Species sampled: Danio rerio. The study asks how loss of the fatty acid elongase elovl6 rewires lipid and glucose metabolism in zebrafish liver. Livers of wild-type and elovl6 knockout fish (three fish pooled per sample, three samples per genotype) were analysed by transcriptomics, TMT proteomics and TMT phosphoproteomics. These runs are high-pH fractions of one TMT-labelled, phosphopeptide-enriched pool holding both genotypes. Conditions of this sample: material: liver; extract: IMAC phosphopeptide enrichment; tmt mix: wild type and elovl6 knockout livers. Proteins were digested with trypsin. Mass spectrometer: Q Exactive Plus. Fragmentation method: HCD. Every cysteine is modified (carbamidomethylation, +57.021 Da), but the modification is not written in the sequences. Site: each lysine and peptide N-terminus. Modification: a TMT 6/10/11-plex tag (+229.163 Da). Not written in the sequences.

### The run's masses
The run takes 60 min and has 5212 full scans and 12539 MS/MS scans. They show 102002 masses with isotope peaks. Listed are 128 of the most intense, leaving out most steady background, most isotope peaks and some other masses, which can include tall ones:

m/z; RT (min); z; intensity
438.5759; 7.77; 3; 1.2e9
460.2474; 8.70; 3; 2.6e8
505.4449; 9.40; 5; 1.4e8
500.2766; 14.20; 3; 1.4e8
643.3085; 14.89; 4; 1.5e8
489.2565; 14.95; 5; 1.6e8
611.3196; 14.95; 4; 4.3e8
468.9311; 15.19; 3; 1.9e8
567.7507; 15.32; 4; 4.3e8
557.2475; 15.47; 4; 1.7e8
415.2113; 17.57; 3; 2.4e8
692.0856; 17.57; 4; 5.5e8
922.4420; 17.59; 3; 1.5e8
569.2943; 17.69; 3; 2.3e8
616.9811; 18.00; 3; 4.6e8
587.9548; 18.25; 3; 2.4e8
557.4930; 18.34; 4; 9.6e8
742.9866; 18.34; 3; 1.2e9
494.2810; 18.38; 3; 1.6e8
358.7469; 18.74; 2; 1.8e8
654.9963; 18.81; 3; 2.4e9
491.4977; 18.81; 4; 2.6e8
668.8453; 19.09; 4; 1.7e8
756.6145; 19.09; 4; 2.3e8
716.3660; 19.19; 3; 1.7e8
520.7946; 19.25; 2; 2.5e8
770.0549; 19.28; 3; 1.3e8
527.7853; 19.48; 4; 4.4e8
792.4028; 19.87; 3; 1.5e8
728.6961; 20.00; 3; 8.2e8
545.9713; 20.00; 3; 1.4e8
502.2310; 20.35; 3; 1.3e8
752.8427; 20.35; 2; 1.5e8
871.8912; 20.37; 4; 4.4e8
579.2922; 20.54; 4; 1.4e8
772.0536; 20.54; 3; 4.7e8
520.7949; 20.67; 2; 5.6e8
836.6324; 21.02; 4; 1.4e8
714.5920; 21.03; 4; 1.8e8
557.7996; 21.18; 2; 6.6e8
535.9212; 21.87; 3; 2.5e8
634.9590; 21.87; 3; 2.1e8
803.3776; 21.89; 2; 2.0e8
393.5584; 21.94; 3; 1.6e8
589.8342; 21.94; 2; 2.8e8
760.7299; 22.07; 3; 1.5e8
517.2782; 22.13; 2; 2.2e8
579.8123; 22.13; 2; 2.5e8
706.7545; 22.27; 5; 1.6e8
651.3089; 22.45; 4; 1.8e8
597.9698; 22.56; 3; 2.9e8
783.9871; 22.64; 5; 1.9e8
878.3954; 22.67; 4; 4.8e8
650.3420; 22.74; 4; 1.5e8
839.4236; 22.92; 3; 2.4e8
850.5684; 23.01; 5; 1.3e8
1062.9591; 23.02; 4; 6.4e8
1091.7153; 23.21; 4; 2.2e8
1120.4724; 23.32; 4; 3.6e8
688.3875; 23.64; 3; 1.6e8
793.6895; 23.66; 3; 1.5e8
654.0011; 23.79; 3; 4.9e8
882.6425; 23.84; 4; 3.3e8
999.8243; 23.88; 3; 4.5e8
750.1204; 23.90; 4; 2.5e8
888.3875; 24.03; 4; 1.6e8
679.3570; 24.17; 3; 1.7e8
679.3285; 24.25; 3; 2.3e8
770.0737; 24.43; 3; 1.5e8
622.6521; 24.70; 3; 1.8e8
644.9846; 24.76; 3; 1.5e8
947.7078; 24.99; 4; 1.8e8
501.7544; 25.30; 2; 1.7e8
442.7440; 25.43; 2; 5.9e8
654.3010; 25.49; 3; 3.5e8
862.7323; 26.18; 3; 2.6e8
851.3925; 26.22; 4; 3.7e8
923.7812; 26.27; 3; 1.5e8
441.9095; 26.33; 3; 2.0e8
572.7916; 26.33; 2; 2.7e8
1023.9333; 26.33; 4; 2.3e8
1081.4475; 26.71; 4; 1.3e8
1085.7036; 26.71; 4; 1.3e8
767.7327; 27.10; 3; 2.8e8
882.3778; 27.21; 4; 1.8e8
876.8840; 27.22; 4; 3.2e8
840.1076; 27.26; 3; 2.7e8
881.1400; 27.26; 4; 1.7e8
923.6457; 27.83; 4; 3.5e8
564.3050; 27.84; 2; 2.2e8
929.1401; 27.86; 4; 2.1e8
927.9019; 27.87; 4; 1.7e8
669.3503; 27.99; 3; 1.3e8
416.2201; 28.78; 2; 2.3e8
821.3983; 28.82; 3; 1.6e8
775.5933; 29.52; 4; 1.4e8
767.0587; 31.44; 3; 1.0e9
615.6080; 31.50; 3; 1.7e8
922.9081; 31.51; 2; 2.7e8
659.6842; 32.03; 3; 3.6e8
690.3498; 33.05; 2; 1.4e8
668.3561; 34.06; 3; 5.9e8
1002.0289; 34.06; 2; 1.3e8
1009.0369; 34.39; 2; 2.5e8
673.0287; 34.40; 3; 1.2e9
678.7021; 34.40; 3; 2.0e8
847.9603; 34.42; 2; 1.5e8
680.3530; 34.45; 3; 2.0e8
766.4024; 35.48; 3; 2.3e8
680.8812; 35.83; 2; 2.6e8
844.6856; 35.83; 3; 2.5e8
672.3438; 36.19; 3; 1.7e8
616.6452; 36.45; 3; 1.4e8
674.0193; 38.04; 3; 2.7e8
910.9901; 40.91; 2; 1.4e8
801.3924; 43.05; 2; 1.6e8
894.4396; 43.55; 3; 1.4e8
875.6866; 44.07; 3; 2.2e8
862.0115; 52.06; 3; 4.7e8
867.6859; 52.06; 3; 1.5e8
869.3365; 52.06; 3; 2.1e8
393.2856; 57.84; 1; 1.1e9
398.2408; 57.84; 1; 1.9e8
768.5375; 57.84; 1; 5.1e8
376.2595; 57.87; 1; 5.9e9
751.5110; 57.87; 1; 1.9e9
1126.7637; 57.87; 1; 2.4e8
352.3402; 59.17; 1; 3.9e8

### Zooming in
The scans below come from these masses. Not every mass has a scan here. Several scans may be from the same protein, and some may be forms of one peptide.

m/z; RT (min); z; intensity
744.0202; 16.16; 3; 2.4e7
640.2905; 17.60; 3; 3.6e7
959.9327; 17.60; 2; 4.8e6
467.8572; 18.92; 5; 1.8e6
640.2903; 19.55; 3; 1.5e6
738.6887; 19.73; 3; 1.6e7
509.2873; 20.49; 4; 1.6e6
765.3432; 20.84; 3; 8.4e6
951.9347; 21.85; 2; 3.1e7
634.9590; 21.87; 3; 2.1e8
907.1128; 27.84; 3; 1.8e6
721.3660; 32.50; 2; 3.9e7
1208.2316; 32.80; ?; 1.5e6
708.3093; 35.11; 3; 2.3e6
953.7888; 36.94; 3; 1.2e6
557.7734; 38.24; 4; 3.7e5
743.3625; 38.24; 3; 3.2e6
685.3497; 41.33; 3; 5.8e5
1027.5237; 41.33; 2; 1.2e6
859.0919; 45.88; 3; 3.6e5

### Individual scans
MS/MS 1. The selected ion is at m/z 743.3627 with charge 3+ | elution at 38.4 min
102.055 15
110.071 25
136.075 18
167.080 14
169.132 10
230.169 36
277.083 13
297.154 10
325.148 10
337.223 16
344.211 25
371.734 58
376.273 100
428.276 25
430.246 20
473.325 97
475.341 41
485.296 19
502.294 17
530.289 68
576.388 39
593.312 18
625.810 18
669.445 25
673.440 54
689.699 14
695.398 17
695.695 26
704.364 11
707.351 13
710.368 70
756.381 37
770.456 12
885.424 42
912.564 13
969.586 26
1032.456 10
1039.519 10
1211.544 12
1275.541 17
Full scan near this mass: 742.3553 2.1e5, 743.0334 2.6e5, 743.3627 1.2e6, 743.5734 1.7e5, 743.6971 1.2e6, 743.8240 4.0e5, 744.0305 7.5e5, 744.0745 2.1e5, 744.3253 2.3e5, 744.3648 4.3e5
Ion assignments:
mz,ion
102.055,imm(E)
230.169,tag ion
277.083,internal EM[Oxidation]
337.223,y4^2+
344.211,b1
371.734,y5-98^2+
376.273,y1
428.276,y6-98^2+
475.341,y2
485.296,y8-98^2+
502.294,a2
530.289,b2
576.388,y3
673.440,y4
756.381,b4
885.424,b5
912.564,y7-98
969.586,y8-98
1032.456,b6
1211.544,b9-64
1275.541,b9
First choice: NWPEEM[Oxidation]EGGIS[Phospho]PTVK (99%)
Protein: Nuclear factor 1 C-type isoform X1 (nfic, A0AC58G9I3)

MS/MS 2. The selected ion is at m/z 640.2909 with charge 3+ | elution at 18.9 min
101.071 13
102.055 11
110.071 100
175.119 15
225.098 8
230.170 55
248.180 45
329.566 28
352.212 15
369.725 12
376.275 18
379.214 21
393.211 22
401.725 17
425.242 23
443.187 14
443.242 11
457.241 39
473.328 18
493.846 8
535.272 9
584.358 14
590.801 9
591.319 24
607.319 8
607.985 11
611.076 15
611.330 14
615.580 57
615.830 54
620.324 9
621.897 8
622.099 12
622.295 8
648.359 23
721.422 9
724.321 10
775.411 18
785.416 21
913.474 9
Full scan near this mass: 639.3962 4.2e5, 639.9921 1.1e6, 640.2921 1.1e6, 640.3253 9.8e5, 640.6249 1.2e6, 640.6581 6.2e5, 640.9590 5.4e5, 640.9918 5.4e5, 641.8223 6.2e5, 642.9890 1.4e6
Ion assignments:
mz,ion
101.071,imm(Q)
102.055,imm(E)
110.071,imm(H)
230.170,tag ion
393.211,b5^2+
443.187,y4
457.241,b6^2+
535.272,b3
584.358,b4-64
590.801,b9-98^2+
648.359,b4
721.422,b5-64
724.321,y7-98
785.416,b5
913.474,b6
First choice: TM[Oxidation]GLHQPST[Phospho]PTHSAE (75%) or TM[Oxidation]GLHQPS[Phospho]TPTHSAE (20%)
These differ only in where the modification sits.
Protein: Dual specificity mitogen-activated protein kinase kinase 2 (map2k2a, Q1LY62)

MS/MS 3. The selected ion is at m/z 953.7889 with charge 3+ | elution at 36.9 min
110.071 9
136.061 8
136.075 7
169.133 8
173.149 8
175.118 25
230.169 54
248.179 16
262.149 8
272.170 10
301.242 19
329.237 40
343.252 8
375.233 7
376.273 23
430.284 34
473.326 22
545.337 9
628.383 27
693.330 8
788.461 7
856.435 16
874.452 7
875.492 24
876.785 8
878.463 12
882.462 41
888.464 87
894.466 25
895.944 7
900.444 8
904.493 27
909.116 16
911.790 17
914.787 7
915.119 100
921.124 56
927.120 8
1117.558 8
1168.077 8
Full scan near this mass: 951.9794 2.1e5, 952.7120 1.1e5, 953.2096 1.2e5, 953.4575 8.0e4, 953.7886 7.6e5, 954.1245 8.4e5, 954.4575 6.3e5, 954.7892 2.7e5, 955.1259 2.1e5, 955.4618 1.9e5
Ion assignments:
mz,ion
175.118,y1
230.169,tag ion
262.149,y2
301.242,a1
329.237,b1
375.233,y3
430.284,b2
545.337,y5
628.383,b4
788.461,y8
875.492,y9
921.124,precursor-98^3+
First choice: VTPTPPAS[Phospho]SGPSSARS[Phospho]DSGSVGLLSR (15%) or VTPTPPAS[Phospho]SGPSS[Phospho]ARSDSGSVGLLSR (10%) or VTPTPPAS[Phospho]S[Phospho]GPSSARSDSGSVGLLSR (10%) or VTPTPPAS[Phospho]SGPS[Phospho]SARSDSGSVGLLSR (10%) or anything else (55%)
These differ only in where the modification sits.
Protein: Protein ref(2)P (sqstm1, F1Q5Z8), if the peptide is right

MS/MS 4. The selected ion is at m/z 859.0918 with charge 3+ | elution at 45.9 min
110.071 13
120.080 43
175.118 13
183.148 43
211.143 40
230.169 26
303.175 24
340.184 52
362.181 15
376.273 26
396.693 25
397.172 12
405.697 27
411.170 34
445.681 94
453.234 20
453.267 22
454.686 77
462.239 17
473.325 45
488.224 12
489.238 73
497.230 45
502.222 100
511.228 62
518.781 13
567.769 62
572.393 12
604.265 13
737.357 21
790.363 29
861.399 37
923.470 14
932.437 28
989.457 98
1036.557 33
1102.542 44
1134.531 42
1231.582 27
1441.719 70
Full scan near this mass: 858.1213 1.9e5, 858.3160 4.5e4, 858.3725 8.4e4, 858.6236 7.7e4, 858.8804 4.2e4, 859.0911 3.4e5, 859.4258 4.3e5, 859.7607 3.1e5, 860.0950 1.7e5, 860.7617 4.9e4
Ion assignments:
mz,ion
110.071,imm(H)
175.118,y1
183.148,internal LP-28
211.143,internal LP
230.169,tag ion
303.175,y2
340.184,internal PLE
362.181,b5-98^2+
405.697,b6-98^2+
411.170,b5^2+
445.681,b6-18^2+
453.267,internal LPLE
454.686,b6^2+
462.239,b7-98^2+
489.238,y4
502.222,b7-18^2+
511.228,b7^2+
518.781,b8-98^2+
567.769,b8^2+
604.265,y5
737.357,b11^2+
790.363,y7
861.399,y8
923.470,b7-98
932.437,y9
989.457,y10
1036.557,b8-98
1102.542,y11
1134.531,b8
1231.582,b9
1441.719,y14
First choice: S[Phospho]SAEHSLLPLELGAASVDGEQR (85%) or SS[Phospho]AEHSLLPLELGAASVDGEQR (10%)
These differ only in where the modification sits.
Protein: Enhancer of mRNA-decapping protein 4 (edc4, Q1LUT1)

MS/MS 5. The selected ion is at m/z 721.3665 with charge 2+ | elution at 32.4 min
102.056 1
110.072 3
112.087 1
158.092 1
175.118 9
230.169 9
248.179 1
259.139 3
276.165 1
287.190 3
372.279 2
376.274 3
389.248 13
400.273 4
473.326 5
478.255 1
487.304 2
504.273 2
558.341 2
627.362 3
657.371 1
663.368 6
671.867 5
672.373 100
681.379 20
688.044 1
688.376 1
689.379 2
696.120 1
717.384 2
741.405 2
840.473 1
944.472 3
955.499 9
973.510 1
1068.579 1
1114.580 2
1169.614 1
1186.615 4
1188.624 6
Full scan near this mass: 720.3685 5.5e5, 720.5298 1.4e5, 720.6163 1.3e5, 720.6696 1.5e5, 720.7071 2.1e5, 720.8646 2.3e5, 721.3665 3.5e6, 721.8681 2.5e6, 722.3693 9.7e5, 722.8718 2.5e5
Ion assignments:
mz,ion
112.087,imm(R-17)
158.092,y1-17
175.118,y1
230.169,tag ion
259.139,y2-17
276.165,y2
287.190,b1
372.279,a2
389.248,y3
400.273,b2
487.304,b3
504.273,y4
558.341,b4
627.362,b5-98
672.373,precursor-98^2+
717.384,y6
741.405,b6-98
840.473,b7-98
944.472,y9-98
955.499,b8-98
1068.579,b9-98
First choice: GLSAS[Phospho]NVDLTR (99%)
Protein: Kinesin light chain 2 isoform X1 (klc2, A0AC58FZH5)

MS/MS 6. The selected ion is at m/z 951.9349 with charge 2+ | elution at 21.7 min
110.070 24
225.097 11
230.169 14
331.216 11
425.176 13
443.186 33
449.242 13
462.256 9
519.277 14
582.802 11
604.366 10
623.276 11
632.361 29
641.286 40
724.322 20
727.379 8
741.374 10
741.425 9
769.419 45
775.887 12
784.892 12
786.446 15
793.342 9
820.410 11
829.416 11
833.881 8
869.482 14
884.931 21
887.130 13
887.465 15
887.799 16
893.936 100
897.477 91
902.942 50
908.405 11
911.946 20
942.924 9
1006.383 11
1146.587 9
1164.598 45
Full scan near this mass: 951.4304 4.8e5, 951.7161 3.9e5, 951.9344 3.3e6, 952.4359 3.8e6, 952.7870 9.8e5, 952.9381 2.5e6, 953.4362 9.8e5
Ion assignments:
mz,ion
110.070,imm(H)
225.097,internal HS
230.169,tag ion
331.216,b1
425.176,y4-18
443.186,y4
462.256,b2
519.277,b3
582.802,b9-98^2+
604.366,a4
623.276,y6-18
632.361,b4
641.286,y6
724.322,y7-98
741.425,a5
769.419,b5
829.416,b14-98^2+
833.881,b13-18^2+
869.482,a6
897.477,b6
902.942,precursor-98^2+
908.405,y9-98
942.924,precursor-18^2+
1006.383,y9
1164.598,b9-98
First choice: TMGLHQPST[Phospho]PTHSAE (95%)
Protein: Dual specificity mitogen-activated protein kinase kinase 2 (map2k2a, Q1LY62)

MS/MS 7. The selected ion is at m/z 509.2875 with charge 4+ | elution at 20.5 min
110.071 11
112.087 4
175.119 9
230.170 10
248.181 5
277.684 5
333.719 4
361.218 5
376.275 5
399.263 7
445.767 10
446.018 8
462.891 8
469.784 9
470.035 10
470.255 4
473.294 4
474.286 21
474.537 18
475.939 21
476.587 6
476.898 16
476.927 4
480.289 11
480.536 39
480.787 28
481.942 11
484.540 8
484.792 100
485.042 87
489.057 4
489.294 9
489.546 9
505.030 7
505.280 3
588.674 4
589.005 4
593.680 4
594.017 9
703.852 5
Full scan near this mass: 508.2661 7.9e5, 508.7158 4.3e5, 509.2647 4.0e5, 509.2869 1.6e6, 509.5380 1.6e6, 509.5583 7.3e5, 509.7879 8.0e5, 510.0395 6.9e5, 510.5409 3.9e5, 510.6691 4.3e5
Ion assignments:
mz,ion
112.087,imm(R-17)
175.119,y1
230.170,tag ion
277.684,b3-98^2+
484.792,precursor-98^4+
485.042,precursor-98^4+ M+1
505.030,precursor-17^4+
505.280,precursor-17^4+ M+1
First choice: RVS[Phospho]EELKPERPR (60%) or anything else (40%)
Protein: Vacuolar protein sorting-associated protein 72 homolog (vps72a, Q1L8X4), if the peptide is right

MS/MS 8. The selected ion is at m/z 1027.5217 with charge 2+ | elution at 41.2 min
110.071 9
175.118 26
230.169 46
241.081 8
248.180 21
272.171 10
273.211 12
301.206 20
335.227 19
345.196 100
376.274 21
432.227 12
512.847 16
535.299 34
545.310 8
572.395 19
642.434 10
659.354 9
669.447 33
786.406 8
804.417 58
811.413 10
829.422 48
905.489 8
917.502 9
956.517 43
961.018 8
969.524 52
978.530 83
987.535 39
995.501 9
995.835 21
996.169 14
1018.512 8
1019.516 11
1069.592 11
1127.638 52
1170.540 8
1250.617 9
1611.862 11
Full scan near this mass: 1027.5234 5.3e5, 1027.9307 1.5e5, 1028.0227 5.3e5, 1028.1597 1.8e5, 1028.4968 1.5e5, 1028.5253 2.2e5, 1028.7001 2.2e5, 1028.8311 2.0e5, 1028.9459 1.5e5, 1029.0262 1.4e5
Ion assignments:
mz,ion
175.118,y1
230.169,tag ion
659.354,b4
786.406,y8-18
804.417,y8
829.422,b6-98
917.502,y9
978.530,precursor-98^2+
1018.512,precursor-18^2+
1127.638,y11
1250.617,b9
First choice: NSIDTS[Phospho]PLLPSSSSALR (65%) or NSIDT[Phospho]SPLLPSSSSALR (25%)
These differ only in where the modification sits.
Protein: Bridge-like lipid transfer protein family member 3B isoform X1 (bltp3b, A0A8M3B8Z1)

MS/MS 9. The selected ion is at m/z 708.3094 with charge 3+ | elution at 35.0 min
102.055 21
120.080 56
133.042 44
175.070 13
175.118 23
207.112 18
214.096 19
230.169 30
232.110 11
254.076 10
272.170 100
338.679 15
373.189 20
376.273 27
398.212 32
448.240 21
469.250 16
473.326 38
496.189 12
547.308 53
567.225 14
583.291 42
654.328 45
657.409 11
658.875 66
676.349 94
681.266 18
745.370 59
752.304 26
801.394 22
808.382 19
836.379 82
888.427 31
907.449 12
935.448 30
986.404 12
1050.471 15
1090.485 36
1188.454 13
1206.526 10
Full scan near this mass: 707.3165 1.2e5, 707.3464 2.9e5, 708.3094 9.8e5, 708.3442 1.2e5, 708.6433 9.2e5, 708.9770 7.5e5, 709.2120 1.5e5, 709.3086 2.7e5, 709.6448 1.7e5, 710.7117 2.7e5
Ion assignments:
mz,ion
102.055,imm(E)
120.080,imm(F)
133.042,imm(C(cam))
175.070,internal SS
175.118,y1
230.169,tag ion
272.170,y2
398.212,y4-98
448.240,b2
469.250,y5-98
496.189,y4
547.308,b3
567.225,y5
583.291,y6-98
654.328,y7-98
676.349,b4
681.266,y6
752.304,y7
801.394,y8-98
808.382,a5
836.379,b5
888.427,y9-98
907.449,a6
935.448,b6
986.404,y9
1050.471,b7
1090.485,y11-98
1188.454,y11
1206.526,b9-18
First choice: MSVECVN[Deamidated]SSFANAGS[Phospho]PR (90%)
Protein: Enhancer of mRNA-decapping protein 4 (edc4, Q1LUT1)

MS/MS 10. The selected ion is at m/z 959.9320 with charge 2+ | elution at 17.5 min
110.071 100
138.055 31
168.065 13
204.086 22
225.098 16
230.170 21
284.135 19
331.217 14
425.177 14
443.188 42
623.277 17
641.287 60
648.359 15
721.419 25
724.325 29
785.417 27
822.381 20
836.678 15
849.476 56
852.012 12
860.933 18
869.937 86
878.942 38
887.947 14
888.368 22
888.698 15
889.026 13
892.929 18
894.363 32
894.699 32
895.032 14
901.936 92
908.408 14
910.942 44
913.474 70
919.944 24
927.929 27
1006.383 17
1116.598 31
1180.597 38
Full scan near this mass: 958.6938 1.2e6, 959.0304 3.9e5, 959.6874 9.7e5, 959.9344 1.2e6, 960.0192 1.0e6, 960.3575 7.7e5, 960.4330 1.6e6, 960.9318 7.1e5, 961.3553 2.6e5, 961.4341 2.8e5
Against scan 6, this peptide measures about 15.99 Da heavier. The peaks in common include that scan's b1, y4, y6 and y9. Shifted by that mass: scan 6's b4 to 648.359, b5 to 785.417, b6 to 913.474.
Ion assignments:
mz,ion
110.071,imm(H)
225.098,internal HS
230.170,tag ion
331.217,b1
425.177,y4-18
443.188,y4
623.277,y6-18
641.287,y6
648.359,b4
721.419,b5-64
724.325,y7-98
785.417,b5
849.476,b6-64
908.408,y9-98
910.942,precursor-98^2+
913.474,b6
927.929,precursor-64^2+
1006.383,y9
1180.597,b9-98
First choice: TM[Oxidation]GLHQPST[Phospho]PTHSAE (95%)
Protein: Dual specificity mitogen-activated protein kinase kinase 2 (map2k2a, Q1LY62)

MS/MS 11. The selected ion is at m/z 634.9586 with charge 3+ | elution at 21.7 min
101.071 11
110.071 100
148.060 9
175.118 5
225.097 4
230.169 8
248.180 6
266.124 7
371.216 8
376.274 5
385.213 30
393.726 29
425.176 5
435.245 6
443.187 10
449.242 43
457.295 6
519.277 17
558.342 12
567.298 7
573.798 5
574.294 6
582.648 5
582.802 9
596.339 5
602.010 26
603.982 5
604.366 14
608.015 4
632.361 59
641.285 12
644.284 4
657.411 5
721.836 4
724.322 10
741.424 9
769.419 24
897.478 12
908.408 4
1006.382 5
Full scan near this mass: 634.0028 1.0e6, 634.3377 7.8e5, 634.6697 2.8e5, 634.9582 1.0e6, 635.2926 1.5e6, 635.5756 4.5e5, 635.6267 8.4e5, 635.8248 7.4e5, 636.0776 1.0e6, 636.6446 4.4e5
The same neutral mass as scan 6, in a different charge state and at about the same time. The peaks in common include scan 6's b3, b4, b5, b6, y4, y6 and y9.
Ion assignments:
mz,ion
101.071,imm(Q)
110.071,imm(H)
148.060,y1
225.097,internal HS
230.169,tag ion
266.124,internal HQ
385.213,b5^2+
425.176,y4-18
443.187,y4
449.242,b6^2+
519.277,b3
582.802,b9-98^2+
604.366,a4
632.361,b4
641.285,y6
721.836,b11-18^2+
724.322,y7-98
741.424,a5
769.419,b5
897.478,b6
908.408,y9-98
1006.382,y9
First choice: TMGLHQPST[Phospho]PTHSAE (85%) or TMGLHQPS[Phospho]TPTHSAE (10%)
These differ only in where the modification sits.
Protein: Dual specificity mitogen-activated protein kinase kinase 2 (map2k2a, Q1LY62)

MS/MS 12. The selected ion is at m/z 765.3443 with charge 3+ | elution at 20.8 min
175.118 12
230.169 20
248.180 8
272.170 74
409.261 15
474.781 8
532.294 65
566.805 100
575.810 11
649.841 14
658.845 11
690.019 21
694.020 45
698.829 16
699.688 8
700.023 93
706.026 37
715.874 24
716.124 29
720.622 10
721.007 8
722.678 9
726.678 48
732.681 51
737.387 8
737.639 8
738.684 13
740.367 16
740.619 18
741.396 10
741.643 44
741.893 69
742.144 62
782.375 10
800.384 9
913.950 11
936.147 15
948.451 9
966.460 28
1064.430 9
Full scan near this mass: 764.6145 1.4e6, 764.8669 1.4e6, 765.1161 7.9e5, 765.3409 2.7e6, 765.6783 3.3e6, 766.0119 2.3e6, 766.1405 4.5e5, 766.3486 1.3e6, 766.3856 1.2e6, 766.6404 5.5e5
Ion assignments:
mz,ion
175.118,y1
230.169,tag ion
272.170,y2
409.261,b3^2+
474.781,b4^2+
532.294,b5^2+
566.805,b6-98^2+
698.829,b8-98^2+
732.681,precursor-98^3+
782.375,y7-18
800.384,y7
966.460,y9-98
1064.430,y9
First choice: KTEMDS[Phospho]PS[Phospho]PQESSPR (65%) or KTEMDS[Phospho]PSPQESS[Phospho]PR (25%) or KTEMDS[Phospho]PSPQES[Phospho]SPR (5%)
These differ only in where the modification sits.
Protein: Nuclear factor 1 C-type isoform X1 (nfic, A0AC58G9I3)

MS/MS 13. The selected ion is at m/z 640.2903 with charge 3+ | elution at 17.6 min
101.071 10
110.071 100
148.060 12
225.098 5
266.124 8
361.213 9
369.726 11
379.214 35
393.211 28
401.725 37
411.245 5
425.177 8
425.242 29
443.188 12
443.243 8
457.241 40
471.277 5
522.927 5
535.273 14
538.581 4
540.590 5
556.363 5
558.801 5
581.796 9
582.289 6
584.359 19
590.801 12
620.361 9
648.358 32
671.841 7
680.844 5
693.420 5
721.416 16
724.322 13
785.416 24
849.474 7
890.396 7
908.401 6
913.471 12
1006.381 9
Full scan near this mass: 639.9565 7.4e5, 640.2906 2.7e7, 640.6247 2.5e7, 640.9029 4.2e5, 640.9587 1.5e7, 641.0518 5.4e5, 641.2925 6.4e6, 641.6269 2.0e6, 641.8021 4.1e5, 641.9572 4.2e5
The same neutral mass as scan 10, in a different charge state and at about the same time. Shared peaks include scan 10's b4, b5, b6, y4 and y9.
Ion assignments:
mz,ion
101.071,imm(Q)
110.071,imm(H)
148.060,y1
225.098,internal HS
266.124,internal HQ
393.211,b5^2+
425.177,y4-18
443.188,y4
457.241,b6^2+
471.277,b3-64
535.273,b3
584.359,b4-64
590.801,b9-98^2+
620.361,a4
648.358,b4
721.416,b5-64
724.322,y7-98
785.416,b5
849.474,b6-64
908.401,y9-98
913.471,b6
1006.381,y9
First choice: TM[Oxidation]GLHQPST[Phospho]PTHSAE (85%) or TM[Oxidation]GLHQPS[Phospho]TPTHSAE (10%)
These differ only in where the modification sits.
Protein: Dual specificity mitogen-activated protein kinase kinase 2 (map2k2a, Q1LY62)

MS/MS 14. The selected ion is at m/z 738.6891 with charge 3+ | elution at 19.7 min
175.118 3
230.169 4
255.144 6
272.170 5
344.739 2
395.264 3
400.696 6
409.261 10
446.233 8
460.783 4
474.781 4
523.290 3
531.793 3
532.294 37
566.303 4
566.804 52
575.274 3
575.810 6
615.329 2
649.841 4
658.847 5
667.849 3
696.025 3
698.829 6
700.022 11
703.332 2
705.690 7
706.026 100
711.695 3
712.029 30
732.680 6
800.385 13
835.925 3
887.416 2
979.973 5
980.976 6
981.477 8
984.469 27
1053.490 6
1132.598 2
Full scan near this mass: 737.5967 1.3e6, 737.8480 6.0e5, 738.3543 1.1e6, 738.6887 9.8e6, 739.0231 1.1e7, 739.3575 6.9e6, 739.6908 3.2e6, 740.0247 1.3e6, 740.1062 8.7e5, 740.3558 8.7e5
Ion assignments:
mz,ion
175.118,y1
230.169,tag ion
255.144,y2-17
272.170,y2
344.739,b2^2+
400.696,y7^2+
409.261,b3^2+
446.233,y4
474.781,b4^2+
523.290,b5-18^2+
532.294,b5^2+
566.804,b6-98^2+
575.274,y5
615.329,b7-98^2+
658.847,b8-98^2+
698.829,b8-18^2+
703.332,y6
706.026,precursor-98^3+
732.680,precursor-18^3+
800.385,y7
835.925,b11-98^2+
887.416,y8
984.469,y9
1053.490,y10-98
1132.598,b6-98
First choice: KTEMDS[Phospho]PSPQESSPR (99%)
Protein: Nuclear factor 1 C-type isoform X1 (nfic, A0AC58G9I3)

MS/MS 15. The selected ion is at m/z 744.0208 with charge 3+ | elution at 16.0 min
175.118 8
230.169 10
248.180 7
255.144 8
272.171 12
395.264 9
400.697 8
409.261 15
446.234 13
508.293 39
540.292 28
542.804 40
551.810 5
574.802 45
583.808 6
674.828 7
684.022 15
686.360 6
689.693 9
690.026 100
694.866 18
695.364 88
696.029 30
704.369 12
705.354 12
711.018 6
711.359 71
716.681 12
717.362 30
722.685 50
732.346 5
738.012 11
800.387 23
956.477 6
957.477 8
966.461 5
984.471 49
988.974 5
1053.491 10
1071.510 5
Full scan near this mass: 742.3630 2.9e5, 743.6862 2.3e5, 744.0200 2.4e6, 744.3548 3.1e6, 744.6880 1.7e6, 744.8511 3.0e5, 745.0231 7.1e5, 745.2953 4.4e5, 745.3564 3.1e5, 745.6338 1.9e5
Relative to scan 14, this peptide measures about 16.00 Da heavier. Shared peaks include scan 14's b3^2+, y1, y2, y4, y7, y7^2+ and y9. Moved by the same mass, divided by the ion's charge: scan 14's b5^2+ to 540.292.
Ion assignments:
mz,ion
175.118,y1
230.169,tag ion
255.144,y2-17
272.171,y2
400.697,y7^2+
409.261,b3^2+
446.234,y4
540.292,b5^2+
574.802,b6-98^2+
711.359,precursor-98^3+
722.685,precursor-64^3+
738.012,precursor-18^3+
800.387,y7
966.461,y9-18
984.471,y9
1053.491,y10-98
First choice: KTEM[Oxidation]DS[Phospho]PSPQESSPR (99%)
Protein: Nuclear factor 1 C-type isoform X1 (nfic, A0AC58G9I3)

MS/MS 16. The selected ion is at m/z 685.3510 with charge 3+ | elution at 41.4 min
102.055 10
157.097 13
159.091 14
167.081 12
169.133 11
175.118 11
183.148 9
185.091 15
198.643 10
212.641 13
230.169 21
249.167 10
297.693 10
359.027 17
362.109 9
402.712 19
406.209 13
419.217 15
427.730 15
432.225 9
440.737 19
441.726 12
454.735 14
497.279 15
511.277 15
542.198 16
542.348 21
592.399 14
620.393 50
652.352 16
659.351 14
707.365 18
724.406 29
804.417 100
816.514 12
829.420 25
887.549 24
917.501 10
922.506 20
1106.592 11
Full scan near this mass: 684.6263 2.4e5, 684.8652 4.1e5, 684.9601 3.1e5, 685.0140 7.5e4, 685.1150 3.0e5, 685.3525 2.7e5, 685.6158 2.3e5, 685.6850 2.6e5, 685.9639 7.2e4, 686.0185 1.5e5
Ion assignments:
mz,ion
175.118,y1
230.169,tag ion
402.712,y8^2+
659.351,b4
707.365,y7
804.417,y8
829.420,b6-98
917.501,y9
First choice: NSIDTS[Phospho]PLLPSSSSALR (75%) or NSIDT[Phospho]SPLLPSSSSALR (10%)
These differ only in where the modification sits.
Protein: Bridge-like lipid transfer protein family member 3B isoform X1 (bltp3b, A0A8M3B8Z1)

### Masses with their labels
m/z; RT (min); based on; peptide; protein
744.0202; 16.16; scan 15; KTEM[Oxidation]DS[Phospho]PSPQESSPR; nfic
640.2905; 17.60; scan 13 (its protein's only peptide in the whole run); TM[Oxidation]GLHQPST[Phospho]PTHSAE (site uncertain); map2k2a (rests on one peptide)
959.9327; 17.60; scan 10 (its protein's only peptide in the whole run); TM[Oxidation]GLHQPST[Phospho]PTHSAE; map2k2a (rests on one peptide)
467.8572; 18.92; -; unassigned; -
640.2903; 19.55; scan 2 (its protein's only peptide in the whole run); TM[Oxidation]GLHQPST[Phospho]PTHSAE (site uncertain); map2k2a (rests on one peptide)
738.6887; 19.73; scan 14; KTEMDS[Phospho]PSPQESSPR; nfic
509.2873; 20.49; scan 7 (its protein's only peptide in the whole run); RVS[Phospho]EELKPERPR (uncertain); vps72a, if the peptide is right (rests on one peptide)
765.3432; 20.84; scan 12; KTEMDS[Phospho]PS[Phospho]PQESSPR (site uncertain); nfic
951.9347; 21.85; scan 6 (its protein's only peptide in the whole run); TMGLHQPST[Phospho]PTHSAE; map2k2a (rests on one peptide)
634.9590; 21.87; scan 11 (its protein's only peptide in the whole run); TMGLHQPST[Phospho]PTHSAE (site uncertain); map2k2a (rests on one peptide)
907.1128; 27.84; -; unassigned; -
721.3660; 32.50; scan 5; GLSAS[Phospho]NVDLTR; klc2
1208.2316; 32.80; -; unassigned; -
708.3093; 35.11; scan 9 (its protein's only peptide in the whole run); MSVECVN[Deamidated]SSFANAGS[Phospho]PR; edc4 (rests on one peptide)
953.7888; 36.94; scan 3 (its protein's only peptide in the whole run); VTPTPPAS[Phospho]SGPSSARS[Phospho]DSGSVGLLSR (only a guess); sqstm1, if the peptide is right (rests on one peptide)
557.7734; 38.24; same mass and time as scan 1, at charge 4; NWPEEM[Oxidation]EGGIS[Phospho]PTVK; nfic
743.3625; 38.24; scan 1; NWPEEM[Oxidation]EGGIS[Phospho]PTVK; nfic
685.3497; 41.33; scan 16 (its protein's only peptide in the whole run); NSIDTS[Phospho]PLLPSSSSALR (site uncertain); bltp3b (rests on one peptide)
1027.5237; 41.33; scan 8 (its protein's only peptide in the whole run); NSIDTS[Phospho]PLLPSSSSALR (site uncertain); bltp3b (rests on one peptide)
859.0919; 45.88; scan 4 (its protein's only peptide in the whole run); S[Phospho]SAEHSLLPLELGAASVDGEQR (site uncertain); edc4 (rests on one peptide)

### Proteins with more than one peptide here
- Scans 1, 12, 14 and 15: 2 peptides of Nuclear factor 1 C-type isoform X1 (nfic, A0AC58G9I3). These scans cover residues 335-364 of its 553 residues.
- Scans 4 and 9: 2 peptides of Enhancer of mRNA-decapping protein 4 (edc4, Q1LUT1). These scans cover residues 639-655 and 758-779 of its 1384 residues.